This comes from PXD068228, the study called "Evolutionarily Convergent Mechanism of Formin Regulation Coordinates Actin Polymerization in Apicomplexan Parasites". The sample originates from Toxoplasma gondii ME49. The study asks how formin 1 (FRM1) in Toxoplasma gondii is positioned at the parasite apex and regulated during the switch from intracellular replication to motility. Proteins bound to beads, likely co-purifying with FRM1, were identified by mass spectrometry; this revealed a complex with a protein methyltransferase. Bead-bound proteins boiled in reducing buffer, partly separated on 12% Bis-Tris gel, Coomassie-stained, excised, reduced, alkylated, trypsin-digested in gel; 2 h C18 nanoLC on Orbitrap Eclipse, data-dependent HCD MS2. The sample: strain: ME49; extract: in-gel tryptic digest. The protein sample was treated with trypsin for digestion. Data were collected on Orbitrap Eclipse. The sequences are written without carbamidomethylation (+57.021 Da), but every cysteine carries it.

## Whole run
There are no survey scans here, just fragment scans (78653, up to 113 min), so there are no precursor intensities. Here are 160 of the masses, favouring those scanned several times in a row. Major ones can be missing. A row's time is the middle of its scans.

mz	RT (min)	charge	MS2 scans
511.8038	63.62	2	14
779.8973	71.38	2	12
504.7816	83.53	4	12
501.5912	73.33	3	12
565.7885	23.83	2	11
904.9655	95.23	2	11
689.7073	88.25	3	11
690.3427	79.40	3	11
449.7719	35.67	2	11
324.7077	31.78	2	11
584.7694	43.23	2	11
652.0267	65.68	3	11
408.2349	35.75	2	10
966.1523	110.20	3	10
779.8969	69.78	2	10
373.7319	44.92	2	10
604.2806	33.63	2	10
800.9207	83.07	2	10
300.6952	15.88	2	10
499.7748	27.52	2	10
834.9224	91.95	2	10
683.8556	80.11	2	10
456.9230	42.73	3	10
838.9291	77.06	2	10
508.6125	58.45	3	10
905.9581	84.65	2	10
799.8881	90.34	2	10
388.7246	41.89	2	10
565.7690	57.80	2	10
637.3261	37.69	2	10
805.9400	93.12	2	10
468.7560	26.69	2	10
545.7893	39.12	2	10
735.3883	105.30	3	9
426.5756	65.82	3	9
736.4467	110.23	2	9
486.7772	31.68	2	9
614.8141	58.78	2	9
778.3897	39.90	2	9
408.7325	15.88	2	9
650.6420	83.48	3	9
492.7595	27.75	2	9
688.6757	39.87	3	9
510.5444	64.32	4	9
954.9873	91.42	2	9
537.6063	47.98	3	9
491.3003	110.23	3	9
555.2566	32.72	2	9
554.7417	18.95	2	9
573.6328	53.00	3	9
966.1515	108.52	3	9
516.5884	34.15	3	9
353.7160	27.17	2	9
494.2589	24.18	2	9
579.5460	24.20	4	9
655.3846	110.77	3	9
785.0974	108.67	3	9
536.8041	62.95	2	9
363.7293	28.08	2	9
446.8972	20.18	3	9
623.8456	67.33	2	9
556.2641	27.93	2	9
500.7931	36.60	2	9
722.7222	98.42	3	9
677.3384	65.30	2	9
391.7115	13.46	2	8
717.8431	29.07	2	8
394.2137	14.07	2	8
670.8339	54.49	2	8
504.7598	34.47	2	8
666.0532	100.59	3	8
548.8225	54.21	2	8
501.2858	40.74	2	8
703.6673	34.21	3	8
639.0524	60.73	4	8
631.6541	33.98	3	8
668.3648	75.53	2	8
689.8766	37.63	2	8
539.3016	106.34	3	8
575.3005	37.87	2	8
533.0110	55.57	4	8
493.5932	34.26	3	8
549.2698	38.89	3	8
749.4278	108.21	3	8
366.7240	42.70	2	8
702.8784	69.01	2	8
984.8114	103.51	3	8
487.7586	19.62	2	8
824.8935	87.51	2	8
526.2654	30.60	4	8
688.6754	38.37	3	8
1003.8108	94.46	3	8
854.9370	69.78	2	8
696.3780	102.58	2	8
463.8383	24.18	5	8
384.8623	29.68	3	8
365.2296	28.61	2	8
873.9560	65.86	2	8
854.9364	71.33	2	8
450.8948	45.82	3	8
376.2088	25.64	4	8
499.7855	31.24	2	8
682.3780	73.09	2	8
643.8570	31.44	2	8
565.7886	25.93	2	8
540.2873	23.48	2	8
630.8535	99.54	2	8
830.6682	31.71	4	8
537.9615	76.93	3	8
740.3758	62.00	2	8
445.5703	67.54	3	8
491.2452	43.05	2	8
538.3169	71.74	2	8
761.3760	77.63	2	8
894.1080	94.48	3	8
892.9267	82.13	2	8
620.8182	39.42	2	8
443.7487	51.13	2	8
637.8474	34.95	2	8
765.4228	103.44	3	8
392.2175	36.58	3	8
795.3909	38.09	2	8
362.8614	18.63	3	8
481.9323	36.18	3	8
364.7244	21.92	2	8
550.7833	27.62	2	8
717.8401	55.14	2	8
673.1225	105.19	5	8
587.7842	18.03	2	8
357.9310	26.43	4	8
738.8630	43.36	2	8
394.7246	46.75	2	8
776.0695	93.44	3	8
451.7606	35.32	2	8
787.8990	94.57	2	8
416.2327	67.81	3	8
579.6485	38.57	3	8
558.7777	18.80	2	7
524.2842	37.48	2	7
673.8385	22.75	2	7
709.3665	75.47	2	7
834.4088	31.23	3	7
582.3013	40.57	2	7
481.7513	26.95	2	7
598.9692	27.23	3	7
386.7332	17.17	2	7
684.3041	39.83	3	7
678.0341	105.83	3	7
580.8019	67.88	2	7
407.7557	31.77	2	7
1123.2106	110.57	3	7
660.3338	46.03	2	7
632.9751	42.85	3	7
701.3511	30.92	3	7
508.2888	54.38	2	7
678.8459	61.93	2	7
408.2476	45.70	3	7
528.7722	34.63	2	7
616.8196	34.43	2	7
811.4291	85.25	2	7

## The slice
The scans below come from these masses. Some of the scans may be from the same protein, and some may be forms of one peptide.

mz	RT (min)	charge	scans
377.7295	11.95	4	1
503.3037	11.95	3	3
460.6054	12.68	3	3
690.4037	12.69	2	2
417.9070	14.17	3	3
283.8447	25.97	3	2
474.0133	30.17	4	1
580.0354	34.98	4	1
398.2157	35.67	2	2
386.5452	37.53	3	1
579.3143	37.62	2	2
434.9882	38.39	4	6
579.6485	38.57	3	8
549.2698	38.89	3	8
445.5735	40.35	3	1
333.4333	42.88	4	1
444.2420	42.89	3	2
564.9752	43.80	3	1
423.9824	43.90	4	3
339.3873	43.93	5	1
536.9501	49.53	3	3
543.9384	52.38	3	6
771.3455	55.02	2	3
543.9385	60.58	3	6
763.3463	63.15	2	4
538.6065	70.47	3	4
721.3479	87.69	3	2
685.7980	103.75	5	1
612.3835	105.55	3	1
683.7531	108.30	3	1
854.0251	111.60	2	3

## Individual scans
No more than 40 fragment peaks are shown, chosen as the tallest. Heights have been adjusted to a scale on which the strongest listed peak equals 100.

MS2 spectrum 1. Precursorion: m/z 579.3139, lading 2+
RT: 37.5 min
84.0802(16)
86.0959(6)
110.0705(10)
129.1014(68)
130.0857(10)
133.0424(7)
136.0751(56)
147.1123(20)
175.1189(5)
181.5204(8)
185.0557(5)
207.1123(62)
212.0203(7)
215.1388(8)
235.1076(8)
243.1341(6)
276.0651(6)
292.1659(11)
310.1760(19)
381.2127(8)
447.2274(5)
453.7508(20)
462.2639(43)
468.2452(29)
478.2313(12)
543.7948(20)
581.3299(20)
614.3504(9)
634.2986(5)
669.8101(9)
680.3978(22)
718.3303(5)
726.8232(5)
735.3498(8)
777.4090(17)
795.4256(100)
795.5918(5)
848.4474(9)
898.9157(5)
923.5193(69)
Annotated peaks: 147.1123 y(1) +K | 310.1760 y(2) +Y | 381.2127 y(3) +A | 468.2452 y(4) +S | 581.3299 y(5) +L | 680.3978 y(6) +V | 795.4256 y(7) +D | 923.5193 y(8) +K | 462.2639 y(8)^2 | 543.7948 y(9)^2 +Y | 235.1076 b(2) +AY | 478.2313 b(4) +KD | 777.4090 b(7) +VLS | 848.4474 b(8) +A | 129.1014 y(1)-18 | 130.0857 y(1)-17 | 292.1659 y(2)-18 | 453.7508 y(8)-17^2 | 207.1123 a(2) | 84.0802 imm(K-17) | 86.0959 imm(L/I) | 136.0751 imm(Y)
Sequence: AYKDVLSAYK
Certainty: almost certain, 99%

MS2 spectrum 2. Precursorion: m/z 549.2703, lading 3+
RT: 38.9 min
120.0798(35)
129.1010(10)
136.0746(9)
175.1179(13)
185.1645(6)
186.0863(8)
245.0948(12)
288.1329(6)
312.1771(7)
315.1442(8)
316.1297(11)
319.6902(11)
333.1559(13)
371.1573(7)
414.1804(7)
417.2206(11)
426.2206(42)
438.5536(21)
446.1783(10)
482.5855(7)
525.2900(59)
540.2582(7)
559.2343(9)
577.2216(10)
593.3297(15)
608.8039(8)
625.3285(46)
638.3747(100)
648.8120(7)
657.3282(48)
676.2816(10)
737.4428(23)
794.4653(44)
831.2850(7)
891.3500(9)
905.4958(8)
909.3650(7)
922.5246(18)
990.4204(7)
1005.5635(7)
Annotated peaks: 175.1179 y(1) +R | 312.1771 y(2) +H | 426.2206 y(3) +N | 525.2900 y(4) +V | 638.3747 y(5) +L | 319.6902 y(5)^2 | 737.4428 y(6) +V | 794.4653 y(7) +G | 922.5246 y(8) +Q | 608.8039 y(10)^2 +M[Oxidation]M[Oxidation] | 657.3282 y(11)^2 +P | 438.5536 y(11)^3 | 186.0863 b(2) +QG | 333.1559 b(3) +F | 909.3650 b(8) | 905.4958 y(8)-17 | 1005.5635 y(9)-64 | 625.3285 y(11)-64^2 | 648.8120 y(11)-17^2 | 315.1442 b(3)-18 | 316.1297 b(3)-17 | 559.2343 b(5)-18 | 891.3500 b(8)-18 | 990.4204 b(9)-18 | 245.0948 int. PM[Oxidation] | 676.2816 int. PM[Oxidation]M[Oxidation]QGV | 120.0798 imm(F)
Sequence: QGFPM[Oxidation]M[Oxidation]QGVLVNHR
Certainty: almost certain, 99%

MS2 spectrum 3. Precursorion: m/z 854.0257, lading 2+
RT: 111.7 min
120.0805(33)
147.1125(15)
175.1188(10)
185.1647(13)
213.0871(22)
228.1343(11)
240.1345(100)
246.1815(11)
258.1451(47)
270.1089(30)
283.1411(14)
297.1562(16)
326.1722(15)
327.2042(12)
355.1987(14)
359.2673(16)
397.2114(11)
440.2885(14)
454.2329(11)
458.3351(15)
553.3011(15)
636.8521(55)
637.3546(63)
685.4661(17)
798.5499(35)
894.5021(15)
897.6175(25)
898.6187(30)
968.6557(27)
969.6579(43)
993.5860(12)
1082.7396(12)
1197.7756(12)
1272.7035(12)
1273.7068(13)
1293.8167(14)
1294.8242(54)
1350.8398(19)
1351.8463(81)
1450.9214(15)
Annotated peaks: 147.1125 y(1) +K | 246.1815 y(2) +V | 359.2673 y(3) +L | 458.3351 y(4) +V | 685.4661 y(6) +NL | 798.5499 y(7) +L | 897.6175 y(8) +V | 968.6557 y(9) +A | 1293.8167 y(12) +PDL | 1350.8398 y(13) +G | 258.1451 b(3) +GSI | 240.1345 b(3)-18 | 270.1089 int. GPD | 326.1722 int. PDL | 327.2042 int. VLN | 397.2114 int. PDLA | 440.2885 int. VLNL
Sequence: GSIVGPDLAVLNLVLVK
Certainty: almost certain, 99%

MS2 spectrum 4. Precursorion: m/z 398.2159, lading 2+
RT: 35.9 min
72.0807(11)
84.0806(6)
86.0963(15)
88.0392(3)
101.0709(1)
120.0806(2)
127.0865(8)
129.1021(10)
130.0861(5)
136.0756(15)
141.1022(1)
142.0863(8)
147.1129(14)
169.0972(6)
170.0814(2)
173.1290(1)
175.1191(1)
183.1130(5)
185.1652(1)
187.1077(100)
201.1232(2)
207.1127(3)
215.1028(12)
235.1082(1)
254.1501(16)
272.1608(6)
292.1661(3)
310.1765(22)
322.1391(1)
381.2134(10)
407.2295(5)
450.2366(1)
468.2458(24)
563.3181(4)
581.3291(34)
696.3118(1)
Compared with scan 1, this peptide measures about 362.20 Da lighter. The peaks in common include that scan's y(1), y(2), y(3), y(4) and y(5).
Annotated peaks: 147.1129 y(1) +K | 310.1765 y(2) +Y | 381.2134 y(3) +A | 468.2458 y(4) +S | 581.3291 y(5) +L | 215.1028 b(2) +DV | 129.1021 y(1)-18 | 130.0861 y(1)-17 | 292.1661 y(2)-18 | 450.2366 y(4)-18 | 563.3181 y(5)-18 | 88.0392 a(1) | 187.1077 a(2) | 173.1290 int. LS-28 | 183.1130 int. LS-18 | 201.1232 int. LS | 207.1127 int. AY-28 | 235.1082 int. AY | 254.1501 int. LSA-18 | 272.1608 int. LSA | 322.1391 int. SAY | 72.0807 imm(V) | 84.0806 imm(K-17) | 86.0963 imm(L/I) | 136.0756 imm(Y)
Sequence: DVLSAYK
Certainty: almost certain, 99%

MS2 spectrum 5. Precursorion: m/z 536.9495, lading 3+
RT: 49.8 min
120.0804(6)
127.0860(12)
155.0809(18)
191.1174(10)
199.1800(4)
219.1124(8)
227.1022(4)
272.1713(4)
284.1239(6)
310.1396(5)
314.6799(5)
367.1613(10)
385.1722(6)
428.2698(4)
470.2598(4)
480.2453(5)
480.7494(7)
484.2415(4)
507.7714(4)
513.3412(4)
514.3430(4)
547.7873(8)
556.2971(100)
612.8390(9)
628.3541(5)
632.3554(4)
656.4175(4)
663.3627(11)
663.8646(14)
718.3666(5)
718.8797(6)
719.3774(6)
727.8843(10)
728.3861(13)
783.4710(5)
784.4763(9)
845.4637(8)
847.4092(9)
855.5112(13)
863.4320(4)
Annotated peaks: 272.1713 y(2) +PR | 428.2698 y(3) +R | 628.3541 y(5) +AE | 314.6799 y(5)^2 | 507.7714 y(9)^2 | 556.2971 y(10)^2 +P | 612.8390 y(11)^2 +I | 663.3627 y(12)^2 +T | 727.8843 y(13)^2 +E | 155.0809 b(2) +GP | 284.1239 b(3) +E | 385.1722 b(4) +T | 547.7873 y(10)-17^2 | 718.8797 y(13)-18^2 | 719.3774 y(13)-17^2 | 367.1613 b(4)-18 | 480.2453 b(5)-18 | 127.0860 a(2) | 227.1022 int. PE | 484.2415 int. PGLTD | 663.8646 y(12)^2 M+1 | 728.3861 y(13)^2 M+1
Sequence: GPETIPGLTDAERPR
Certainty: almost certain, 99%

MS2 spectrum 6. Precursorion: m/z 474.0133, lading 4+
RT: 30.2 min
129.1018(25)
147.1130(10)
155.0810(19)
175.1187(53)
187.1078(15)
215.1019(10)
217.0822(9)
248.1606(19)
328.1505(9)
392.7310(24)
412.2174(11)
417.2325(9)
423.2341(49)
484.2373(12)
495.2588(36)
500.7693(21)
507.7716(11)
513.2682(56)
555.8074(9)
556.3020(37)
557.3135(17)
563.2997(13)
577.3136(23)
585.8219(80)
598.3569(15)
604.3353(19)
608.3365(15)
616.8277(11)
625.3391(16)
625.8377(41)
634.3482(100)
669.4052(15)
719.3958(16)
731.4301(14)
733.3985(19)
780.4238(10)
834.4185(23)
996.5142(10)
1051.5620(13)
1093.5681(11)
Annotated peaks: 175.1187 y(1) +R | 392.7310 y(6)^2 | 500.7693 y(8)^2 +TD | 557.3135 y(9)^2 +L | 585.8219 y(10)^2 +G | 634.3482 y(11)^2 +P | 423.2341 y(11)^3 | 412.2174 b(4) | 513.2682 b(5) +T | 780.4238 b(8) +IPG | 577.3136 y(10)-17^2 | 625.3391 y(11)-18^2 | 625.8377 y(11)-17^2 | 495.2588 b(5)-18 | 608.3365 b(6)-18 | 155.0810 int. GP | 217.0822 int. TD | 328.1505 int. PET | 484.2373 int. PGLTD
Sequence: KGPETIPGLTDAERPRR
Certainty: almost certain, 99%

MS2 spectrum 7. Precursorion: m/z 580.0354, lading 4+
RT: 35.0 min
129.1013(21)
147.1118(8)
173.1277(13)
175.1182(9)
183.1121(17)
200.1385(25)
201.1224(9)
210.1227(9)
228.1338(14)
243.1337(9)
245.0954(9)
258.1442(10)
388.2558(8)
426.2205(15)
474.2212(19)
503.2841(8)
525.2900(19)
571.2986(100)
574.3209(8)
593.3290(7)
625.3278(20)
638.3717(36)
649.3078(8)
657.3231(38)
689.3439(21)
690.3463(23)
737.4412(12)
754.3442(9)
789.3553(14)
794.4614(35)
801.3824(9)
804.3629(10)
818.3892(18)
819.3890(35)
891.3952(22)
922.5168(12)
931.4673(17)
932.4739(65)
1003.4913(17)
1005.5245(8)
Compared with scan 2, the neutral mass is about 671.32 Da heavier. The peaks in common include that scan's y(1), y(3), y(4), y(5), y(6), y(7), y(8) and y(11)^2.
Annotated peaks: 175.1182 y(1) +R | 426.2205 y(3) +NH | 525.2900 y(4) +V | 638.3717 y(5) +L | 737.4412 y(6) +V | 794.4614 y(7) +G | 922.5168 y(8) +Q | 657.3231 y(11)^2 +PM[Oxidation]M[Oxidation] | 201.1224 b(2) +IS | 258.1442 b(3) +G | 625.3278 y(11)-64^2 | 183.1121 b(2)-18 | 173.1277 a(2)
Sequence: ISGGNDKQGFPM[Oxidation]M[Oxidation]QGVLVNHR
Certainty: almost certain, 99%
Probably mixed in: QVLEDADLQK, 2+, precursor 579.80. Ions: 147.1118 y(1) | 228.1338 b(2) | 388.2558 y(3) | 503.2841 y(4) | 574.3209 y(5) | 689.3439 y(6) | 818.3892 y(7) | 931.4673 y(8)

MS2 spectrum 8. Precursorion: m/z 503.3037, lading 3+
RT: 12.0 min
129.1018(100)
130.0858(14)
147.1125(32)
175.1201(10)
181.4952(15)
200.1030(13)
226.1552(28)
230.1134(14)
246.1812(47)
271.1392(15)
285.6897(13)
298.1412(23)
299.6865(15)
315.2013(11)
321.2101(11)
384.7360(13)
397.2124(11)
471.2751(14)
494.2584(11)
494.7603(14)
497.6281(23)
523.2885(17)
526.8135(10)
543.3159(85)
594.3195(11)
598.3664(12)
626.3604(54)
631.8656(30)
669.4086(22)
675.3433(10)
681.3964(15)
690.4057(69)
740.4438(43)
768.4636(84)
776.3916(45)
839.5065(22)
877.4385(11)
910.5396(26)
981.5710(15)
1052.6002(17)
Annotated peaks: 147.1125 y(1) +K | 246.1812 y(2) +V | 543.3159 y(5) +PAE | 768.4636 y(7) +PK | 384.7360 y(7)^2 | 839.5065 y(8) +A | 910.5396 y(9) +A | 981.5710 y(10) +A | 1052.6002 y(11) +A | 526.8135 y(11)^2 | 626.3604 y(13)^2 +AQ | 690.4057 y(14)^2 +K | 129.1018 b(2)^2 +KK | 598.3664 b(6) | 299.6865 b(6)^2 | 669.4086 b(7) +A | 740.4438 b(8) +A | 631.8656 b(13)^2 | 681.3964 b(14)^2 +V | 130.0858 y(1)-17 | 497.6281 precursor-17^3 | 200.1030 int. AQ | 226.1552 int. PK | 271.1392 int. AQA | 298.1412 int. PAE | 397.2124 int. PAEV | 523.2885 int. PKPAE
Sequence: KKAQAAAAPKPAEVK
Certainty: almost certain, 99%

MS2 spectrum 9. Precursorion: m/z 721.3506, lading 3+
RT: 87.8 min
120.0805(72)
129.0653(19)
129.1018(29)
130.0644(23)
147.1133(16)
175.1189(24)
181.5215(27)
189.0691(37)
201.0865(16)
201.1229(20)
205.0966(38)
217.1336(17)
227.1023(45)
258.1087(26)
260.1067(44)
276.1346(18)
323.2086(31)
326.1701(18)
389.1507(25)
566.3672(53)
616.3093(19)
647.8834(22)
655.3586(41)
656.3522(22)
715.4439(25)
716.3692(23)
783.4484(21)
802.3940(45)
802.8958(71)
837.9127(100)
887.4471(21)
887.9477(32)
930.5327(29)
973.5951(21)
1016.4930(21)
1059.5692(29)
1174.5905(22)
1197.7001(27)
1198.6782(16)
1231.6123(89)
Annotated peaks: 175.1189 y(1) +R | 655.3586 y(5) | 783.4484 y(6) +K | 930.5327 y(7) +F | 1059.5692 y(8) +E | 1174.5905 y(9) +D | 1231.6123 y(10) +G | 616.3093 y(10)^2 | 716.3692 y(12)^2 +SI | 802.3940 y(14)^2 +GD | 837.9127 y(15)^2 +A | 887.4471 y(16)^2 +V | 189.0691 b(2) +MG | 260.1067 b(3) +A | 389.1507 b(4) +E | 129.0653 int. GA | 201.0865 int. AE | 201.1229 int. SI | 258.1087 int. GAE | 120.0805 imm(F) | 802.8958 y(14)^2 M+1 | 887.9477 y(16)^2 M+1
Sequence: MGAEVAGDSIGDEFKGYIFR
Certainty: highly likely, 90%

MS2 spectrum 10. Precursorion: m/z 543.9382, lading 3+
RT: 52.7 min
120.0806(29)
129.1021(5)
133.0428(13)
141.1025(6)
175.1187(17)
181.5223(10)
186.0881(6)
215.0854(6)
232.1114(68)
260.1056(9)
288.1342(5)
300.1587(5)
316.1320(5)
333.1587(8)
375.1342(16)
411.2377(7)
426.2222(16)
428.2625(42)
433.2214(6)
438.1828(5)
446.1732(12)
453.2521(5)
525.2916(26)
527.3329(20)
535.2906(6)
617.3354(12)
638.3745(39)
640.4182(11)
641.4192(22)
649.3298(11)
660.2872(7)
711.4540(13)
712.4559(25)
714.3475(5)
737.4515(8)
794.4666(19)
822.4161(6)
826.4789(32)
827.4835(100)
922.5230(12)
Relative to scan 2, this peptide measures about 16.00 Da lighter. The peaks in common include that scan's b(3), y(1), y(3), y(4), y(5), y(6), y(7) and y(8). Shifted by that mass, divided by the ion's charge: that scan's y(11)^2 to 649.3298, y(11)^3 to 433.2214.
Annotated peaks: 175.1187 y(1) +R | 426.2222 y(3) +NH | 525.2916 y(4) +V | 638.3745 y(5) +L | 737.4515 y(6) +V | 794.4666 y(7) +G | 922.5230 y(8) +Q | 535.2906 y(9)^2 +M[Oxidation] | 649.3298 y(11)^2 +PM | 433.2214 y(11)^3 | 186.0881 b(2) +QG | 333.1587 b(3) +F | 453.2521 y(8)-17^2 | 617.3354 y(11)-64^2 | 714.3475 y(12)-17^2 | 316.1320 b(3)-17 | 660.2872 int. PMM[Oxidation]QGV | 120.0806 imm(F)
Sequence: QGFPMM[Oxidation]QGVLVNHR
Certainty: more likely than not, 80%
Other candidates: QGFPM[Oxidation]MQGVLVNHR (less likely, 15%)
Positional isomers that this scan does not fully resolve.
Probably mixed in: CVDALVPVGR, 2+, precursor 543.29. Ions: 260.1056 b(2) | 375.1342 b(3) | 428.2625 y(4) | 446.1732 b(4) | 527.3329 y(5) | 640.4182 y(6) | 711.4540 y(7) | 826.4789 y(8)

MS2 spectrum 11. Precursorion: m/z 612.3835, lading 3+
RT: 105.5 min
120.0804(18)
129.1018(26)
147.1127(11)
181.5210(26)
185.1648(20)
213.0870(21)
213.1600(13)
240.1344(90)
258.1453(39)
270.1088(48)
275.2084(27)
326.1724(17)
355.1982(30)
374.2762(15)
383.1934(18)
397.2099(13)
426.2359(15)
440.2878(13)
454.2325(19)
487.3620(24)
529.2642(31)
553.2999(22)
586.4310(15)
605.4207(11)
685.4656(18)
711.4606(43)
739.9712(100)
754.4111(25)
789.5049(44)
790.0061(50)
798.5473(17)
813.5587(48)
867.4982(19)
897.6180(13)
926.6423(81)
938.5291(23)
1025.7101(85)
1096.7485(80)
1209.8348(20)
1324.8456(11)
Relative to scan 3, the neutral mass is about 128.09 Da heavier. Recurring here: scan 3's b(3) and y(1). Moved by the same mass: that scan's y(2) to 374.2762 (y(3) here), y(3) to 487.3620 (y(4) here), y(4) to 586.4310 (y(5) here), y(6) to 813.5587 (y(7) here), y(7) to 926.6423 (y(8) here).
Annotated peaks: 147.1127 y(1) +K | 275.2084 y(2) +K | 374.2762 y(3) +V | 487.3620 y(4) +L | 586.4310 y(5) +V | 813.5587 y(7) +NL | 926.6423 y(8) +L | 1025.7101 y(9) +V | 1096.7485 y(10) +A | 1209.8348 y(11) +L | 605.4207 y(11)^2 | 711.4606 y(13)^2 +PD | 739.9712 y(14)^2 +G | 789.5049 y(15)^2 +V | 258.1453 b(3) +GSI | 129.1018 y(1)-18 | 240.1344 b(3)-18 | 185.1648 int. IV-28 | 213.0870 int. PD | 213.1600 int. IV | 270.1088 int. GPD | 326.1724 int. PDL | 383.1934 int. GPDL | 397.2099 int. PDLA | 440.2878 int. VLNL | 790.0061 y(15)^2 M+1
Sequence: GSIVGPDLAVLNLVLVKK
Certainty: almost certain, 99%

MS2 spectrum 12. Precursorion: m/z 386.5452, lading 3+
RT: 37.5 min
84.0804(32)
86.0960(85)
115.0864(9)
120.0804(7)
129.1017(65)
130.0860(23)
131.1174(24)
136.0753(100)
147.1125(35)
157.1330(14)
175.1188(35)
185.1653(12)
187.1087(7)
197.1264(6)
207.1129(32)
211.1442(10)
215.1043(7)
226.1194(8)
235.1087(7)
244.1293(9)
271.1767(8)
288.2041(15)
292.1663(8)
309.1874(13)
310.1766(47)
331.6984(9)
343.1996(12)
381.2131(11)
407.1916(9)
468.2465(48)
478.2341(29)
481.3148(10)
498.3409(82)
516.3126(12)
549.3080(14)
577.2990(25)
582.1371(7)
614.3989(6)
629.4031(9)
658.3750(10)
The same neutral mass as scan 1, at another charge and at about the same time. Shared peaks include that scan's b(2), b(4), y(1), y(2), y(3) and y(4).
Annotated peaks: 147.1125 y(1) +K | 310.1766 y(2) +Y | 381.2131 y(3) +A | 468.2465 y(4) +S | 235.1087 b(2) +AY | 478.2341 b(4) +KD | 577.2990 b(5) +V | 129.1017 y(1)-18 | 130.0860 y(1)-17 | 292.1663 y(2)-18 | 331.6984 y(6)-18^2 | 207.1129 a(2) | 549.3080 a(5) | 187.1087 int. DV-28 | 215.1043 int. DV | 244.1293 int. KD | 343.1996 int. KDV | 407.1916 int. YKD | 84.0804 imm(K-17) | 86.0960 imm(L/I) | 136.0753 imm(Y)
Sequence: AYKDVLSAYK
Certainty: almost certain, 99%

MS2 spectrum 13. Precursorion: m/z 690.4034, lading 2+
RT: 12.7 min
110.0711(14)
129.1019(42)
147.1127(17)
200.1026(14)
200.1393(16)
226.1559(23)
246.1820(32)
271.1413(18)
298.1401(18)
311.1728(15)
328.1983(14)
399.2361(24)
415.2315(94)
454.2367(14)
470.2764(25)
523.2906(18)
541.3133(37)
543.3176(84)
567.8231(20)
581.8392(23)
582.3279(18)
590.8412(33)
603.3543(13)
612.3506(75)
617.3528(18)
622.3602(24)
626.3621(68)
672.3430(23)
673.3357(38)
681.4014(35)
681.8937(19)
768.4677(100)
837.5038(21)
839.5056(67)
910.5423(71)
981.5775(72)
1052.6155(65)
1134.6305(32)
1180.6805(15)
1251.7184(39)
Relative to scan 8, this peptide measures about 128.10 Da lighter. Recurring here: that scan's y(2), y(5), y(7), y(8), y(9), y(10), y(11) and y(13)^2. Shifted by that mass, divided by the ion's charge: that scan's b(6) to 470.2764 (b(5) here), b(7) to 541.3133 (b(6) here), b(8) to 612.3506 (b(7) here), b(13)^2 to 567.8231 (b(12)^2 here), b(14)^2 to 617.3528 (b(13)^2 here).
Annotated peaks: 147.1127 y(1) +K | 246.1820 y(2) +V | 543.3176 y(5) +PAE | 768.4677 y(7) +PK | 839.5056 y(8) +A | 910.5423 y(9) +A | 981.5775 y(10) +A | 1052.6155 y(11) +A | 1180.6805 y(12) +Q | 590.8412 y(12)^2 | 1251.7184 y(13) +A | 626.3621 y(13)^2 | 200.1393 b(2) +KA | 328.1983 b(3) +Q | 399.2361 b(4) +A | 470.2764 b(5) +A | 541.3133 b(6) +A | 612.3506 b(7) +A | 837.5038 b(9) +PK | 1134.6305 b(12) +PAE | 567.8231 b(12)^2 | 617.3528 b(13)^2 +V | 129.1019 y(1)-18 | 581.8392 y(12)-18^2 | 582.3279 y(12)-17^2 | 311.1728 b(3)-17 | 681.4014 precursor-18^2 | 681.8937 precursor-17^2 | 200.1026 int. AQ | 226.1559 int. PK | 271.1413 int. AQA | 298.1401 int. PAE | 523.2906 int. PKPAE | 622.3602 int. PKPAEV
Sequence: KAQAAAAPKPAEVK
Certainty: almost certain, 99%

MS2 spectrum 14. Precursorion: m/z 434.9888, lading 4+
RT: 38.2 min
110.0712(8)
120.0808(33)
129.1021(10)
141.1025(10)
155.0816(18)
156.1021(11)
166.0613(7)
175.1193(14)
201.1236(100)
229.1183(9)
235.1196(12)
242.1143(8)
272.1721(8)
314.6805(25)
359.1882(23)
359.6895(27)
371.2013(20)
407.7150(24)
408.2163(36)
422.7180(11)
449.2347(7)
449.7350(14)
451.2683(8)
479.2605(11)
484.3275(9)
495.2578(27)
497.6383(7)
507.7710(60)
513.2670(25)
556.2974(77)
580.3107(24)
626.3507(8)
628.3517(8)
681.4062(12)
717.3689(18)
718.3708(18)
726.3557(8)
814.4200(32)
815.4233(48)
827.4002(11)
Against scan 5, this peptide measures about 128.10 Da heavier. Shared peaks include that scan's y(2), y(5), y(5)^2, y(9)^2 and y(10)^2. Shifted by that mass: scan 5's b(4) to 513.2670 (b(5) here).
Annotated peaks: 175.1193 y(1) +R | 272.1721 y(2) +P | 628.3517 y(5) +AER | 314.6805 y(5)^2 | 422.7180 y(7)^2 +TD | 479.2605 y(8)^2 +L | 507.7710 y(9)^2 +G | 556.2974 y(10)^2 +P | 371.2013 y(10)^3 | 513.2670 b(5) | 626.3507 b(6) +I | 726.3557 y(6)-17 | 827.4002 y(7)-17 | 495.2578 b(5)-18
Sequence: KGPETIPGLTDAERPR
Certainty: almost certain, 99%

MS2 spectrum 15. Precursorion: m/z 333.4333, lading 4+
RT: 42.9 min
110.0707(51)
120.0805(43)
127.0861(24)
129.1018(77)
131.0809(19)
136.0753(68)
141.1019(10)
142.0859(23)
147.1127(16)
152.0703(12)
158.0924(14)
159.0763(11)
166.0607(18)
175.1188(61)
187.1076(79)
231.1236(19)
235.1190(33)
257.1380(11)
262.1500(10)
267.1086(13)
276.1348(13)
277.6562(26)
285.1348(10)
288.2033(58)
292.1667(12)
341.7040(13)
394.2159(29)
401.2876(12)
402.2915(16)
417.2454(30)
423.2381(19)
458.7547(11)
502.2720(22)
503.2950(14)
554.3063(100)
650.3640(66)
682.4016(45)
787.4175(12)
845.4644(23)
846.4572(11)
Annotated peaks: 175.1188 y(1) +R | 288.2033 y(2) +L | 417.2454 y(3) +E | 554.3063 y(4) +H | 277.6562 y(4)^2 | 682.4016 y(5) +K | 341.7040 y(5)^2 | 845.4644 y(6) +Y | 423.2381 y(6)^2 | 458.7547 y(7)^2 +A | 502.2720 y(8)^2 +S | 158.0924 y(1)-17 | 187.1076 a(2) | 131.0809 int. SA-28 | 159.0763 int. SA | 267.1086 int. HE | 292.1667 int. YK | 110.0707 imm(H) | 136.0753 imm(Y)
Sequence: DVLSAYKHELR
Certainty: almost certain, 99%

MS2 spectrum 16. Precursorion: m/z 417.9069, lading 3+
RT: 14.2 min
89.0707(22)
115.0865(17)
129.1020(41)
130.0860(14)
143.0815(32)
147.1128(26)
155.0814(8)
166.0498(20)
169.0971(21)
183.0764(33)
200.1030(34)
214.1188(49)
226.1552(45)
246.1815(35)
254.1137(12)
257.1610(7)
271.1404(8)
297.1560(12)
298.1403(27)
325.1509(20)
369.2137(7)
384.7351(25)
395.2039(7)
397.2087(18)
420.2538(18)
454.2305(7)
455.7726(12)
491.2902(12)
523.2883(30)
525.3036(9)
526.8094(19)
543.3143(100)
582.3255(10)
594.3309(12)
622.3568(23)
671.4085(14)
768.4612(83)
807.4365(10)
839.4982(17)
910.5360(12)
Compared with scan 13, the neutral mass is about 128.09 Da lighter. Shared peaks include that scan's y(1), y(2), y(5), y(7), y(8) and y(9). Shifted by that mass: scan 13's b(3) to 200.1030 (b(2) here), b(4) to 271.1404 (b(3) here).
Annotated peaks: 147.1128 y(1) +K | 246.1815 y(2) +V | 543.3143 y(5) +PAE | 671.4085 y(6) +K | 768.4612 y(7) +P | 384.7351 y(7)^2 | 839.4982 y(8) +A | 420.2538 y(8)^2 | 910.5360 y(9) +A | 455.7726 y(9)^2 | 491.2902 y(10)^2 +A | 526.8094 y(11)^2 +A | 200.1030 b(2) +AQ | 271.1404 b(3) +A | 129.1020 y(1)-18 | 130.0860 y(1)-17 | 525.3036 y(5)-18 | 582.3255 y(12)-17^2 | 183.0764 b(2)-17 | 254.1137 b(3)-17 | 325.1509 b(4)-17 | 395.2039 b(5)-18 | 115.0865 int. AA-28 | 143.0815 int. AA | 169.0971 int. AP | 214.1188 int. AAA | 226.1552 int. PK | 298.1403 int. PAE | 397.2087 int. PAEV | 523.2883 int. PKPAE | 622.3568 int. PKPAEV
Sequence: AQAAAAPKPAEVK
Certainty: almost certain, 99%

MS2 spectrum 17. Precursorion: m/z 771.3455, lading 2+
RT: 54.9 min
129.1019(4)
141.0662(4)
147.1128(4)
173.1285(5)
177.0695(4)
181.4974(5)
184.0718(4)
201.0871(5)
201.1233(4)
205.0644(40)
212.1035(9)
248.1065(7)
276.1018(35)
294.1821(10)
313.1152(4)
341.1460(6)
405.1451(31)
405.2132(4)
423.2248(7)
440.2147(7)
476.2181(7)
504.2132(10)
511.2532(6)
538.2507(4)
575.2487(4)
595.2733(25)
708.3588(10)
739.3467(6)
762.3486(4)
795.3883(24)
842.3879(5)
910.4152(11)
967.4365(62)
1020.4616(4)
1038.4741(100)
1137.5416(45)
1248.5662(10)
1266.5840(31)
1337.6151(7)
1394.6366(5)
Annotated peaks: 147.1128 y(1) +K | 294.1821 y(2) +F | 423.2248 y(3) +E | 538.2507 y(4) +D | 595.2733 y(5) +G | 708.3588 y(6) +I | 795.3883 y(7) +S | 910.4152 y(8) +D | 967.4365 y(9) +G | 1038.4741 y(10) +A | 1137.5416 y(11) +V | 1266.5840 y(12) +E | 1337.6151 y(13) +A | 1394.6366 y(14) +G | 205.0644 b(2) +M[Oxidation]G | 276.1018 b(3) +A | 405.1451 b(4) +E | 504.2132 b(5) +V | 575.2487 b(6) +A | 129.1019 y(1)-18 | 405.2132 y(3)-18 | 1020.4616 y(10)-18 | 1248.5662 y(12)-18 | 141.0662 b(2)-64 | 212.1035 b(3)-64 | 341.1460 b(4)-64 | 440.2147 b(5)-64 | 511.2532 b(6)-64 | 177.0695 a(2) | 248.1065 a(3) | 476.2181 a(5) | 739.3467 precursor-64^2 | 173.1285 int. SI-28 | 201.0871 int. AE | 201.1233 int. SI
Sequence: M[Oxidation]GAEVAGDSIGDEFK
Certainty: almost certain, 99%

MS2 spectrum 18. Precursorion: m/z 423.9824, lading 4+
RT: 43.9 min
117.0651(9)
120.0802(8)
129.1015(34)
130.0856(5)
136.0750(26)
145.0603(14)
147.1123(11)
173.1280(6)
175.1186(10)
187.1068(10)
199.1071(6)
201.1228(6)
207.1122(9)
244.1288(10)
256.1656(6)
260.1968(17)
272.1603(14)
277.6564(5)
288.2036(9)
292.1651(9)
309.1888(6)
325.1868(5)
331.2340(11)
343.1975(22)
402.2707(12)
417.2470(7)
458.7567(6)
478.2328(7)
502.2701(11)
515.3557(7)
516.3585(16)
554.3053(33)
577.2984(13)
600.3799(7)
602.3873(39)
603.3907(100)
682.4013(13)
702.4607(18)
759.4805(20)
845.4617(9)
Compared with scan 15, this peptide measures about 362.20 Da heavier. The peaks in common include scan 15's y(2), y(3), y(4), y(4)^2, y(5), y(6), y(7)^2 and y(8)^2.
Annotated peaks: 175.1186 y(1) +R | 288.2036 y(2) +L | 417.2470 y(3) +E | 554.3053 y(4) +H | 277.6564 y(4)^2 | 682.4013 y(5) +K | 845.4617 y(6) +Y | 458.7567 y(7)^2 +A | 502.2701 y(8)^2 +S | 478.2328 b(4) | 577.2984 b(5) +V | 207.1122 a(2) | 272.1603 int. LSA | 343.1975 int. KDV | 136.0750 imm(Y)
Sequence: AYKDVLSAYKHELR
Certainty: almost certain, 99%

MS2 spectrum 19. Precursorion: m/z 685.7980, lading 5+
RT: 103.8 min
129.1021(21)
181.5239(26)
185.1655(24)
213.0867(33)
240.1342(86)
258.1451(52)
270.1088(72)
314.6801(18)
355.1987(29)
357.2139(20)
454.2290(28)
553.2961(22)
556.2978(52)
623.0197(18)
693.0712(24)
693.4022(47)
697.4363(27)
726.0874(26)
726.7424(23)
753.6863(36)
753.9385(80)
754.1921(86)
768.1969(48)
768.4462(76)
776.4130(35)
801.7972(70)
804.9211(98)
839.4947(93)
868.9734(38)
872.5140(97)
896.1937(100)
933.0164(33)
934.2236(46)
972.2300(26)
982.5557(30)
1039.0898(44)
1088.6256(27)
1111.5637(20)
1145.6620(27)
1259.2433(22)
Annotated peaks: 314.6801 y(5)^2 | 556.2978 y(10)^2 | 776.4130 y(14)^2 | 804.9211 y(15)^2 +G | 868.9734 y(16)^2 +K | 933.0164 y(17)^2 +K | 982.5557 y(18)^2 +V | 1039.0898 y(19)^2 +L | 693.0712 y(19)^3 | 1088.6256 y(20)^2 +V | 726.0874 y(20)^3 | 801.7972 y(22)^3 +NL | 839.4947 y(23)^3 +L | 872.5140 y(24)^3 +V | 896.1937 y(25)^3 +A | 972.2300 y(27)^3 +DL | 258.1451 b(3) +GSI | 357.2139 b(4) +V | 240.1342 b(3)-18 | 213.0867 int. PD | 270.1088 int. GPD | 693.4022 y(19)^3 M+1
Sequence: GSIVGPDLAVLNLVLVKKGPETIPGLTDAERPR
Certainty: almost certain, 99%

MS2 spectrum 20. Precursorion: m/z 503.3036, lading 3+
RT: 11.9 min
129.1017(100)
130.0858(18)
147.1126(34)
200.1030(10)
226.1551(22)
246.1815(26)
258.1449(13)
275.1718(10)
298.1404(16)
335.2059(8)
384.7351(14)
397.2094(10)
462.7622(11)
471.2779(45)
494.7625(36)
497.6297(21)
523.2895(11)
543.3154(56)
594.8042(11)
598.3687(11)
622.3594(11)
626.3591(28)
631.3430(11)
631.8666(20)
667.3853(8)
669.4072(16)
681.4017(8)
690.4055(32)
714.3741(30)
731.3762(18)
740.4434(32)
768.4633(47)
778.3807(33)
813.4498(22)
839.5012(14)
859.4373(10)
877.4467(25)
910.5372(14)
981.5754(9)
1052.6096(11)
The same precursor as scan 8 and at about the same time. Shared peaks include scan 8's y(7), y(7)^2, y(8), y(9), y(10), y(11), y(13)^2 and y(14)^2.
Annotated peaks: 147.1126 y(1) +K | 246.1815 y(2) +V | 543.3154 y(5) +PAE | 768.4633 y(7) +PK | 384.7351 y(7)^2 | 839.5012 y(8) +A | 910.5372 y(9) +A | 981.5754 y(10) +A | 1052.6096 y(11) +A | 626.3591 y(13)^2 +AQ | 690.4055 y(14)^2 +K | 129.1017 b(2)^2 +KK | 598.3687 b(6) | 669.4072 b(7) +A | 335.2059 b(7)^2 | 740.4434 b(8) +A | 631.8666 b(13)^2 | 681.4017 b(14)^2 +V | 130.0858 y(1)-17 | 497.6297 precursor-17^3 | 200.1030 int. AQ | 226.1551 int. PK | 298.1404 int. PAE | 397.2094 int. PAEV | 523.2895 int. PKPAE | 622.3594 int. PKPAEV
Sequence: KKAQAAAAPKPAEVK
Certainty: almost certain, 99%
Probably mixed in: KVM[Oxidation]LNEQK, 2+, precursor 503.27. Ions: 275.1718 y(2) | 631.3430 y(5) | 731.3762 b(6) | 778.3807 y(6) | 859.4373 b(7) | 877.4467 y(7)

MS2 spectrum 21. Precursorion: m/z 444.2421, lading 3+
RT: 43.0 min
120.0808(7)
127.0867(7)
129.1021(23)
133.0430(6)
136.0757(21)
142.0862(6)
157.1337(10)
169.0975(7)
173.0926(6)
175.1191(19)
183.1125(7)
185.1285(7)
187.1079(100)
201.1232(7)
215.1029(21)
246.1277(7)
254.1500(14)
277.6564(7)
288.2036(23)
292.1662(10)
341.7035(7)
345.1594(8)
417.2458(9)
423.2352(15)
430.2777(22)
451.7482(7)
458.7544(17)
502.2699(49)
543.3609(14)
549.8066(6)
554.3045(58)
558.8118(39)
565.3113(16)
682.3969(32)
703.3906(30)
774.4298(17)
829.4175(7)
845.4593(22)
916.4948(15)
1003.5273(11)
Same neutral mass as scan 15, in a different charge state and at about the same time. The peaks in common include that scan's y(4), y(4)^2, y(5), y(5)^2, y(6), y(6)^2, y(7)^2 and y(8)^2.
Annotated peaks: 175.1191 y(1) +R | 288.2036 y(2) +L | 417.2458 y(3) +E | 554.3045 y(4) +H | 277.6564 y(4)^2 | 682.3969 y(5) +K | 341.7035 y(5)^2 | 845.4593 y(6) +Y | 423.2352 y(6)^2 | 916.4948 y(7) +A | 458.7544 y(7)^2 | 1003.5273 y(8) +S | 502.2699 y(8)^2 | 558.8118 y(9)^2 +L | 215.1029 b(2) +DV | 549.8066 y(9)-18^2 | 187.1079 a(2) | 183.1125 int. LS-18 | 201.1232 int. LS | 292.1662 int. YK | 136.0757 imm(Y)
Sequence: DVLSAYKHELR
Certainty: almost certain, 99%
Probably mixed in: LACIALAR, 2+, precursor 444.26. Ions: 185.1285 b(2) | 345.1594 b(3) | 430.2777 y(4) | 543.3609 y(5) | 703.3906 y(6) | 774.4298 y(7)

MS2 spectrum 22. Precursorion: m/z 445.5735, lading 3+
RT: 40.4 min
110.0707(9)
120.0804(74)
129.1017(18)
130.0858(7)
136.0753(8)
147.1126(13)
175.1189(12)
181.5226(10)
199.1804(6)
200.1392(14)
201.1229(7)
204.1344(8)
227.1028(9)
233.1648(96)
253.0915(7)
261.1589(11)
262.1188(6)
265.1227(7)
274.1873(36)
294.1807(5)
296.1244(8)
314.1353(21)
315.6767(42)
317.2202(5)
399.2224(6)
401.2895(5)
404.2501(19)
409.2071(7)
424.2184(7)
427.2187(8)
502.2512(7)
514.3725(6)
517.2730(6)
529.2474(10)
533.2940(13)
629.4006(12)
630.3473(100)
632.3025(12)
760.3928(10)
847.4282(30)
Annotated peaks: 175.1189 y(1) +R | 274.1873 y(2) +V | 517.2730 y(4) +QD | 632.3025 y(5) +D | 760.3928 y(6) +K | 847.4282 y(7) +S | 424.2184 y(7)^2 | 261.1589 b(2) +LF | 233.1648 a(2) | 201.1229 int. LS | 262.1188 int. FN | 120.0804 imm(F)
Sequence: LFNLSKDQDVR
Certainty: almost certain, 99%
Probably mixed in: FIPESIGK, 2+, precursor 445.75. Ions: 147.1126 y(1) | 204.1344 y(2) | 317.2202 y(3) | 404.2501 y(4) | 533.2940 y(5) | 630.3473 y(6)

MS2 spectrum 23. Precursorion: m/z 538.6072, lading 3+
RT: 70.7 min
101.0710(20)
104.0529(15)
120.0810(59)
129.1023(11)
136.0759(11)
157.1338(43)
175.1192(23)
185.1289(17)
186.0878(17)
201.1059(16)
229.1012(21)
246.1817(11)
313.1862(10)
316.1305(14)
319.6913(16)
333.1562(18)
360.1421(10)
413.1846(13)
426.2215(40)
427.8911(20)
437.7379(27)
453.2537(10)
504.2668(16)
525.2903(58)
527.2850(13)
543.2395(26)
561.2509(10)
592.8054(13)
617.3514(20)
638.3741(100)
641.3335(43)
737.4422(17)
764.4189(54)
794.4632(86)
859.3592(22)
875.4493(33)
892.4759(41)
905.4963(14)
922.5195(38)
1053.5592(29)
Against scan 2, the neutral mass is about 31.99 Da lighter. The peaks in common include that scan's y(1), y(3), y(4), y(5), y(5)^2, y(6), y(7) and y(8). Shifted by that mass, divided by the ion's charge: that scan's y(10)^2 to 592.8054, y(11)^2 to 641.3335, y(11)^3 to 427.8911.
Annotated peaks: 175.1192 y(1) +R | 426.2215 y(3) +NH | 525.2903 y(4) +V | 638.3741 y(5) +L | 319.6913 y(5)^2 | 737.4422 y(6) +V | 794.4632 y(7) +G | 922.5195 y(8) +Q | 1053.5592 y(9) +M | 527.2850 y(9)^2 | 592.8054 y(10)^2 +M | 641.3335 y(11)^2 +P | 427.8911 y(11)^3 | 186.0878 b(2) +QG | 333.1562 b(3) +F | 561.2509 b(5) +PM | 905.4963 y(8)-17 | 453.2537 y(8)-17^2 | 316.1305 b(3)-17 | 413.1846 b(4)-17 | 543.2395 b(5)-18 | 859.3592 b(8)-18 | 101.0710 a(1) | 201.1059 int. PM-28 | 229.1012 int. PM | 360.1421 int. PMM | 104.0529 imm(M) | 120.0810 imm(F)
Sequence: QGFPMMQGVLVNHR
Certainty: almost certain, 99%

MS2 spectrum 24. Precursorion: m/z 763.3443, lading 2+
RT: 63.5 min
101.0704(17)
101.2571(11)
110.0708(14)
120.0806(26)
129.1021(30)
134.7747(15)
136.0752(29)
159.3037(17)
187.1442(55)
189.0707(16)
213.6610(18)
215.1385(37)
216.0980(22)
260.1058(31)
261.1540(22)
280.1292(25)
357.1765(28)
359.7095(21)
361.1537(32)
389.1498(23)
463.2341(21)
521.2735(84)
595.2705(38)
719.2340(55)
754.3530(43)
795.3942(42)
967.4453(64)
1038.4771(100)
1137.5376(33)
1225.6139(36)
Relative to scan 17, the neutral mass is about 16.00 Da lighter. Recurring here: that scan's y(5), y(7), y(9), y(10) and y(11). Shifted by that mass: that scan's b(3) to 260.1058, b(4) to 389.1498.
Annotated peaks: 595.2705 y(5) | 795.3942 y(7) +SI | 967.4453 y(9) +GD | 1038.4771 y(10) +A | 1137.5376 y(11) +V | 189.0707 b(2) +MG | 260.1058 b(3) +A | 389.1498 b(4) +E | 129.1021 y(1)-18 | 361.1537 a(4) | 754.3530 precursor-18^2 | 357.1765 int. GAEV | 120.0806 imm(F)
Sequence: MGAEVAGDSIGDEFK
Certainty: almost certain, 99%

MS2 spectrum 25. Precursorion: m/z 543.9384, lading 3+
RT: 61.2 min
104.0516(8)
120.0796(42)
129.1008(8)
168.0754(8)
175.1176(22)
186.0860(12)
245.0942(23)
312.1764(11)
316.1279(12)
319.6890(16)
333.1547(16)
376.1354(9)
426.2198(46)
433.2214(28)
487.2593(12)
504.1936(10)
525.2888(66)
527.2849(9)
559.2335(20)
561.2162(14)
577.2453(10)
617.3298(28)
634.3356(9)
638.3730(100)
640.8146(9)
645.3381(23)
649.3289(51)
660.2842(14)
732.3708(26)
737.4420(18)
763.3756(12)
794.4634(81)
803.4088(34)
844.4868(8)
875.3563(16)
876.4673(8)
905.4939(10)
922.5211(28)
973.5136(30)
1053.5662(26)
Relative to scan 2, the neutral mass is about 16.00 Da lighter. The peaks in common include scan 2's y(2), y(3), y(4), y(5), y(5)^2, y(6), y(7) and y(8). Shifted by that mass, divided by the ion's charge: that scan's y(11)^2 to 649.3289, y(11)^3 to 433.2214.
Annotated peaks: 175.1176 y(1) +R | 312.1764 y(2) +H | 426.2198 y(3) +N | 525.2888 y(4) +V | 638.3730 y(5) +L | 319.6890 y(5)^2 | 737.4420 y(6) +V | 794.4634 y(7) +G | 922.5211 y(8) +Q | 1053.5662 y(9) +M | 527.2849 y(9)^2 | 649.3289 y(11)^2 +PM[Oxidation] | 433.2214 y(11)^3 | 186.0860 b(2) +QG | 333.1547 b(3) +F | 577.2453 b(5) +PM[Oxidation] | 905.4939 y(8)-17 | 617.3298 y(11)-64^2 | 640.8146 y(11)-17^2 | 168.0754 b(2)-18 | 316.1279 b(3)-17 | 559.2335 b(5)-18 | 875.3563 b(8)-18 | 245.0942 int. PM[Oxidation] | 376.1354 int. PM[Oxidation]M | 504.1936 int. PM[Oxidation]MQ | 561.2162 int. PM[Oxidation]MQG | 660.2842 int. PM[Oxidation]MQGV | 104.0516 imm(M) | 120.0796 imm(F)
Sequence: QGFPM[Oxidation]MQGVLVNHR
Certainty: almost certain, 99%

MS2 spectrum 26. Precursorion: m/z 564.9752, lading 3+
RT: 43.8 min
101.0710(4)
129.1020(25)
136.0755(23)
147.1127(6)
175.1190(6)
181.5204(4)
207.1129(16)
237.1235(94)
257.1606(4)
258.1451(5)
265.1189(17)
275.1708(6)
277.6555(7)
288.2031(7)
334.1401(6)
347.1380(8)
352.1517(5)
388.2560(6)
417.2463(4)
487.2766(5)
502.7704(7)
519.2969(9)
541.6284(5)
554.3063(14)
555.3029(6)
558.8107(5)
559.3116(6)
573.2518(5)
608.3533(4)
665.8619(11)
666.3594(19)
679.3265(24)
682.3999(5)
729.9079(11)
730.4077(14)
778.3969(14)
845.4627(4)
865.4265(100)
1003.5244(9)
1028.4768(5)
Same neutral mass as scan 18, in a different charge state and at about the same time. Shared peaks include that scan's y(1), y(2), y(3), y(4), y(4)^2, y(5) and y(6).
Annotated peaks: 175.1190 y(1) +R | 288.2031 y(2) +L | 417.2463 y(3) +E | 554.3063 y(4) +H | 277.6555 y(4)^2 | 682.3999 y(5) +K | 845.4627 y(6) +Y | 1003.5244 y(8) +SA | 558.8107 y(9)^2 +L | 608.3533 y(10)^2 +V | 665.8619 y(11)^2 +D | 729.9079 y(12)^2 +K | 207.1129 a(2) | 136.0755 imm(Y) | 559.3116 y(9)^2 M+1 | 730.4077 y(12)^2 M+1
Sequence: AYKDVLSAYKHELR
Certainty: almost certain, 99%
Probably mixed in: TYSVCMLQK, 2+, precursor 565.27. Ions: 147.1127 y(1) | 265.1189 b(2) | 275.1708 y(2) | 352.1517 b(3) | 388.2560 y(3) | 519.2969 y(4) | 679.3265 y(5) | 778.3969 y(6) | 865.4265 y(7)

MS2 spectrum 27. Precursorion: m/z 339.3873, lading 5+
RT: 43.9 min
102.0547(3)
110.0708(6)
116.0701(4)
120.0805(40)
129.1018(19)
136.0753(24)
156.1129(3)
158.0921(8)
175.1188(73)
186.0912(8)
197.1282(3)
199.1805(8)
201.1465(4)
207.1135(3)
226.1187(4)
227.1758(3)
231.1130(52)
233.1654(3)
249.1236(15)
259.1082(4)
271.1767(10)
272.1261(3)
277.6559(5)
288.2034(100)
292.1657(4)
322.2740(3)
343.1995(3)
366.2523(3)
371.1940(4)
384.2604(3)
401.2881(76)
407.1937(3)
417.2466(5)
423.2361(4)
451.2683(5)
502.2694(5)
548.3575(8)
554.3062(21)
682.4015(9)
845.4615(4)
The same neutral mass as scan 18, at another charge and at about the same time. The peaks in common include that scan's y(1), y(2), y(3), y(4), y(4)^2, y(5), y(6) and y(8)^2.
Annotated peaks: 175.1188 y(1) +R | 288.2034 y(2) +L | 417.2466 y(3) +E | 554.3062 y(4) +H | 277.6559 y(4)^2 | 682.4015 y(5) +K | 845.4615 y(6) +Y | 423.2361 y(6)^2 | 502.2694 y(8)^2 +SA | 158.0921 y(1)-17 | 271.1767 y(2)-17 | 207.1135 a(2) | 292.1657 int. YK | 343.1995 int. KDV | 407.1937 int. YKD | 102.0547 imm(E) | 110.0708 imm(H) | 136.0753 imm(Y)
Sequence: AYKDVLSAYKHELR
Certainty: almost certain, 99%

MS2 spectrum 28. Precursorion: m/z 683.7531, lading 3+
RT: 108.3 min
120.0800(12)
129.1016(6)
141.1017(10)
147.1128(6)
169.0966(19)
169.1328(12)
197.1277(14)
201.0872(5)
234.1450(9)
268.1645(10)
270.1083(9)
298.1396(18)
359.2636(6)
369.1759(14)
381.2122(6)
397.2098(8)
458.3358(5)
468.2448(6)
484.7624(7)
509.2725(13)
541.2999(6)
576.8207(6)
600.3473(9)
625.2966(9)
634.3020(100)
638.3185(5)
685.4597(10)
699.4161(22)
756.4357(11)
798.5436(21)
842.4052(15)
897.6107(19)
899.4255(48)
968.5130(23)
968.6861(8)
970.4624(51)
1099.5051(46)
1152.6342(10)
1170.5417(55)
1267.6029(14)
Compared with scan 3, the neutral mass is about 342.20 Da heavier. Recurring here: scan 3's y(1), y(3), y(4), y(6), y(7) and y(8). Moved by the same mass: scan 3's b(3) to 600.3473 (b(6) here).
Annotated peaks: 147.1128 y(1) +K | 359.2636 y(3) +LV | 458.3358 y(4) +V | 685.4597 y(6) +NL | 798.5436 y(7) +L | 897.6107 y(8) +V | 600.3473 b(6) | 699.4161 b(7) +V | 756.4357 b(8) +G | 968.5130 b(10) +PD | 484.7624 b(10)^2 | 541.2999 b(11)^2 +L | 1152.6342 b(12) +A | 576.8207 b(12)^2 | 129.1016 y(1)-18 | 169.0966 b(2)-18 | 270.1083 int. GPD | 369.1759 int. VGPD | 397.2098 int. PDLA
Sequence: SVRGSIVGPDLAVLNLVLVK
Certainty: almost certain, 99%

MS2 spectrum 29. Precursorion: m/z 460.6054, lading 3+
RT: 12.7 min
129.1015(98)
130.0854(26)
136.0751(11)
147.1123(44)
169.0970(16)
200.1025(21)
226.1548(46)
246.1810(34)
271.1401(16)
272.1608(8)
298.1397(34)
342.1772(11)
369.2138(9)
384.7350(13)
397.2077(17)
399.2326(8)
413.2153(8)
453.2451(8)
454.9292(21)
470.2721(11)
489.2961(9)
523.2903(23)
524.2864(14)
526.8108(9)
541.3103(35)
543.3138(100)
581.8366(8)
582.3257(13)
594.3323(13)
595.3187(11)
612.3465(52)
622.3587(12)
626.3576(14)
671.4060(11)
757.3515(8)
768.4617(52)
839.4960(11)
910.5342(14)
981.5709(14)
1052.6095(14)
The same neutral mass as scan 13, in a different charge state and at about the same time. The peaks in common include that scan's y(2), y(5), y(7), y(8), y(9), y(10), y(11) and y(13)^2.
Annotated peaks: 147.1123 y(1) +K | 246.1810 y(2) +V | 543.3138 y(5) +PAE | 272.1608 y(5)^2 | 671.4060 y(6) +K | 768.4617 y(7) +P | 384.7350 y(7)^2 | 839.4960 y(8) +A | 910.5342 y(9) +A | 981.5709 y(10) +A | 1052.6095 y(11) +A | 526.8108 y(11)^2 | 626.3576 y(13)^2 +AQ | 399.2326 b(4) | 470.2721 b(5) +A | 541.3103 b(6) +A | 612.3465 b(7) +A | 129.1015 y(1)-18 | 130.0854 y(1)-17 | 581.8366 y(12)-18^2 | 582.3257 y(12)-17^2 | 453.2451 b(5)-17 | 524.2864 b(6)-17 | 594.3323 b(7)-18 | 595.3187 b(7)-17 | 454.9292 precursor-17^3 | 169.0970 int. AP | 200.1025 int. AQ | 226.1548 int. PK | 271.1401 int. AQA | 298.1397 int. PAE | 342.1772 int. AQAA | 397.2077 int. PAEV | 523.2903 int. PKPAE | 622.3587 int. PKPAEV
Sequence: KAQAAAAPKPAEVK
Certainty: almost certain, 99%

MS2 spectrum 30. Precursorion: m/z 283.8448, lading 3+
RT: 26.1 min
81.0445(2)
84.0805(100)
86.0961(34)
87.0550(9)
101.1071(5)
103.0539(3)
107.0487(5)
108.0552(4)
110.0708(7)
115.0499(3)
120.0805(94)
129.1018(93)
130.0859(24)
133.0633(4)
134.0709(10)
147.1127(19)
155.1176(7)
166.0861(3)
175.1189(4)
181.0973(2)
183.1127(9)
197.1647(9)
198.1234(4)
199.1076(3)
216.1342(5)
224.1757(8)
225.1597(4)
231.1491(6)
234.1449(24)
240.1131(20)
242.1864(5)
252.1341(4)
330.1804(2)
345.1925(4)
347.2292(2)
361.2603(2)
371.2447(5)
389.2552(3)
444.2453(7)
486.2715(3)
Annotated peaks: 147.1127 y(1) +K | 234.1449 y(2) +S | 347.2292 y(3) +L | 242.1864 b(2) +KL | 389.2552 b(3) +F | 129.1018 y(1)-18 | 130.0859 y(1)-17 | 216.1342 y(2)-18 | 444.2453 y(4)-17 | 224.1757 b(2)-18 | 225.1597 b(2)-17 | 371.2447 b(3)-18 | 486.2715 b(4)-17 | 101.1071 a(1) | 361.2603 a(3) | 84.0805 imm(K-17) | 86.0961 imm(L/I) | 87.0550 imm(N) | 120.0805 imm(F)
Sequence: KLFNLSK
Certainty: almost certain, 99%

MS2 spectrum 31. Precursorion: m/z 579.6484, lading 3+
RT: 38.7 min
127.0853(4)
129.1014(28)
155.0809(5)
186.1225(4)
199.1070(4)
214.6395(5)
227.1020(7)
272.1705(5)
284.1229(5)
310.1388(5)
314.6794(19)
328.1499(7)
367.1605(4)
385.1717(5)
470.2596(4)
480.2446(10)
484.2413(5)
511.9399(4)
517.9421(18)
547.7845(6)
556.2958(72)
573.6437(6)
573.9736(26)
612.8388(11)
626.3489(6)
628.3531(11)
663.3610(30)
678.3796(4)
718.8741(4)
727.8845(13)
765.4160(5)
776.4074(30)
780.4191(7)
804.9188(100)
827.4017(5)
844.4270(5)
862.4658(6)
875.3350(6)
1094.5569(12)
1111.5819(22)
Same neutral mass as scan 14, in a different charge state and at about the same time. Shared peaks include scan 14's b(6), y(2), y(5), y(5)^2 and y(10)^2.
Annotated peaks: 272.1705 y(2) +PR | 214.6395 y(3)^2 +R | 628.3531 y(5) +AE | 314.6794 y(5)^2 | 844.4270 y(7) +TD | 1111.5819 y(10) +PGL | 556.2958 y(10)^2 | 612.8388 y(11)^2 +I | 663.3610 y(12)^2 +T | 727.8845 y(13)^2 +E | 776.4074 y(14)^2 +P | 517.9421 y(14)^3 | 804.9188 y(15)^2 +G | 186.1225 b(2) +KG | 626.3489 b(6) | 780.4191 b(8) +PG | 827.4017 y(7)-17 | 1094.5569 y(10)-17 | 547.7845 y(10)-17^2 | 718.8741 y(13)-18^2 | 573.6437 precursor-18^3 | 573.9736 precursor-17^3 | 127.0853 int. GP-28 | 155.0809 int. GP | 199.1070 int. PE-28 | 227.1020 int. PE | 284.1229 int. GPE | 310.1388 int. PET-18 | 328.1499 int. PET | 385.1717 int. GPET | 484.2413 int. PGLTD
Sequence: KGPETIPGLTDAERPR
Certainty: almost certain, 99%

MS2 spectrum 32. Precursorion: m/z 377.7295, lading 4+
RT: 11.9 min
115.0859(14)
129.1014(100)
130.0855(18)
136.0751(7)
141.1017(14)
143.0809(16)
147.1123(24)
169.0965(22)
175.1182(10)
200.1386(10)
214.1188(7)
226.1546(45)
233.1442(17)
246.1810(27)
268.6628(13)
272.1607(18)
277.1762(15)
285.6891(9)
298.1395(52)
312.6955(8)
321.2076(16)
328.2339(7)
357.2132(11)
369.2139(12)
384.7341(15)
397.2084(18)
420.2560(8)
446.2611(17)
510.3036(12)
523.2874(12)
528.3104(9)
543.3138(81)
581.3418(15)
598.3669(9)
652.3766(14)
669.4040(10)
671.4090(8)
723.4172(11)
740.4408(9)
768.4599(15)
Same neutral mass as scan 20, in a different charge state and at about the same time. Recurring here: that scan's b(6), b(7), b(8), y(1), y(2), y(5), y(7) and y(7)^2.
Annotated peaks: 147.1123 y(1) +K | 246.1810 y(2) +V | 446.2611 y(4) +AE | 543.3138 y(5) +P | 272.1607 y(5)^2 | 671.4090 y(6) +K | 768.4599 y(7) +P | 384.7341 y(7)^2 | 420.2560 y(8)^2 +A | 129.1014 b(2)^2 +KK | 328.2339 b(3) +A | 598.3669 b(6) +QAA | 669.4040 b(7) +A | 740.4408 b(8) +A | 130.0855 y(1)-17 | 357.2132 y(3)-18 | 510.3036 b(5)-17 | 581.3418 b(6)-17 | 652.3766 b(7)-17 | 723.4172 b(8)-17 | 115.0859 int. AA-28 | 141.1017 int. AP-28 | 143.0809 int. AA | 169.0965 int. AP | 200.1386 int. KA | 214.1188 int. AAA | 226.1546 int. PK | 298.1395 int. PAE | 397.2084 int. PAEV | 523.2874 int. PKPAE
Sequence: KKAQAAAAPKPAEVK
Certainty: almost certain, 99%

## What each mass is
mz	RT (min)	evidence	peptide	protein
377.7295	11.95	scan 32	KKAQAAAAPKPAEVK	Ribosomal protein RPS6 (A0A7J6KCE7)
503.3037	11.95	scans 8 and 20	KKAQAAAAPKPAEVK	Ribosomal protein RPS6 (A0A7J6KCE7)
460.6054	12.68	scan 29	KAQAAAAPKPAEVK	Ribosomal protein RPS6 (A0A7J6KCE7)
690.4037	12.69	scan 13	KAQAAAAPKPAEVK	Ribosomal protein RPS6 (A0A7J6KCE7)
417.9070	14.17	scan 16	AQAAAAPKPAEVK	Ribosomal protein RPS6 (A0A7J6KCE7)
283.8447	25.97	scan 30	KLFNLSK	Ribosomal protein RPS6 (A0A7J6KCE7)
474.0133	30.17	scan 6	KGPETIPGLTDAERPRR	Ribosomal protein RPS6 (A0A7J6KCE7)
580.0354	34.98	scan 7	ISGGNDKQGFPM[Oxidation]M[Oxidation]QGVLVNHR	Ribosomal protein RPS6 (A0A7J6KCE7)
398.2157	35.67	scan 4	DVLSAYK	Ribosomal protein RPS6 (A0A7J6KCE7)
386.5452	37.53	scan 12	AYKDVLSAYK	Ribosomal protein RPS6 (A0A7J6KCE7)
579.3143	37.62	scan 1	AYKDVLSAYK	Ribosomal protein RPS6 (A0A7J6KCE7)
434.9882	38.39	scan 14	KGPETIPGLTDAERPR	Ribosomal protein RPS6 (A0A7J6KCE7)
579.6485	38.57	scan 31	KGPETIPGLTDAERPR	Ribosomal protein RPS6 (A0A7J6KCE7)
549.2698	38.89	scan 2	QGFPM[Oxidation]M[Oxidation]QGVLVNHR	Ribosomal protein RPS6 (A0A7J6KCE7)
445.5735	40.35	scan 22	LFNLSKDQDVR	Ribosomal protein RPS6 (A0A7J6KCE7)
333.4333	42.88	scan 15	DVLSAYKHELR	Ribosomal protein RPS6 (A0A7J6KCE7)
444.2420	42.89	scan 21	DVLSAYKHELR	Ribosomal protein RPS6 (A0A7J6KCE7)
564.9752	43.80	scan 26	AYKDVLSAYKHELR	Ribosomal protein RPS6 (A0A7J6KCE7)
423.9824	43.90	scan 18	AYKDVLSAYKHELR	Ribosomal protein RPS6 (A0A7J6KCE7)
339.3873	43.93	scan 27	AYKDVLSAYKHELR	Ribosomal protein RPS6 (A0A7J6KCE7)
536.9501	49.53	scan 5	GPETIPGLTDAERPR	Ribosomal protein RPS6 (A0A7J6KCE7)
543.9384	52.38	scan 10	QGFPMM[Oxidation]QGVLVNHR (site uncertain)	Ribosomal protein RPS6 (A0A7J6KCE7)
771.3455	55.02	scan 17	M[Oxidation]GAEVAGDSIGDEFK	Ribosomal protein RPS6 (A0A7J6KCE7)
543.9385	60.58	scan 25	QGFPM[Oxidation]MQGVLVNHR	Ribosomal protein RPS6 (A0A7J6KCE7)
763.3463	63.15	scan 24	MGAEVAGDSIGDEFK	Ribosomal protein RPS6 (A0A7J6KCE7)
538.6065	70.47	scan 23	QGFPMMQGVLVNHR	Ribosomal protein RPS6 (A0A7J6KCE7)
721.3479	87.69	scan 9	MGAEVAGDSIGDEFKGYIFR	Ribosomal protein RPS6 (A0A7J6KCE7)
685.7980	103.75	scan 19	GSIVGPDLAVLNLVLVKKGPETIPGLTDAERPR	Ribosomal protein RPS6 (A0A7J6KCE7)
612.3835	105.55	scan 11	GSIVGPDLAVLNLVLVKK	Ribosomal protein RPS6 (A0A7J6KCE7)
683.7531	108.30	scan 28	SVRGSIVGPDLAVLNLVLVK	Ribosomal protein RPS6 (A0A7J6KCE7)
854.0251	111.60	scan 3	GSIVGPDLAVLNLVLVK	Ribosomal protein RPS6 (A0A7J6KCE7)

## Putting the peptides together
- Scans 1, 2, 3, 4, 5, 6, 7, 8, 9, 10, 11, 12, 13, 14, 15, 16, 17, 18, 19, 20, 21, 22, 23, 24, 25, 26, 27, 28, 29, 30, 31 and 32: 20 peptides of Ribosomal protein RPS6 (TGRH88_009220, A0A7J6KCE7). These scans cover residues 90-130, 154-190, 201-212, 263-276 and 286-300 of its 314 residues.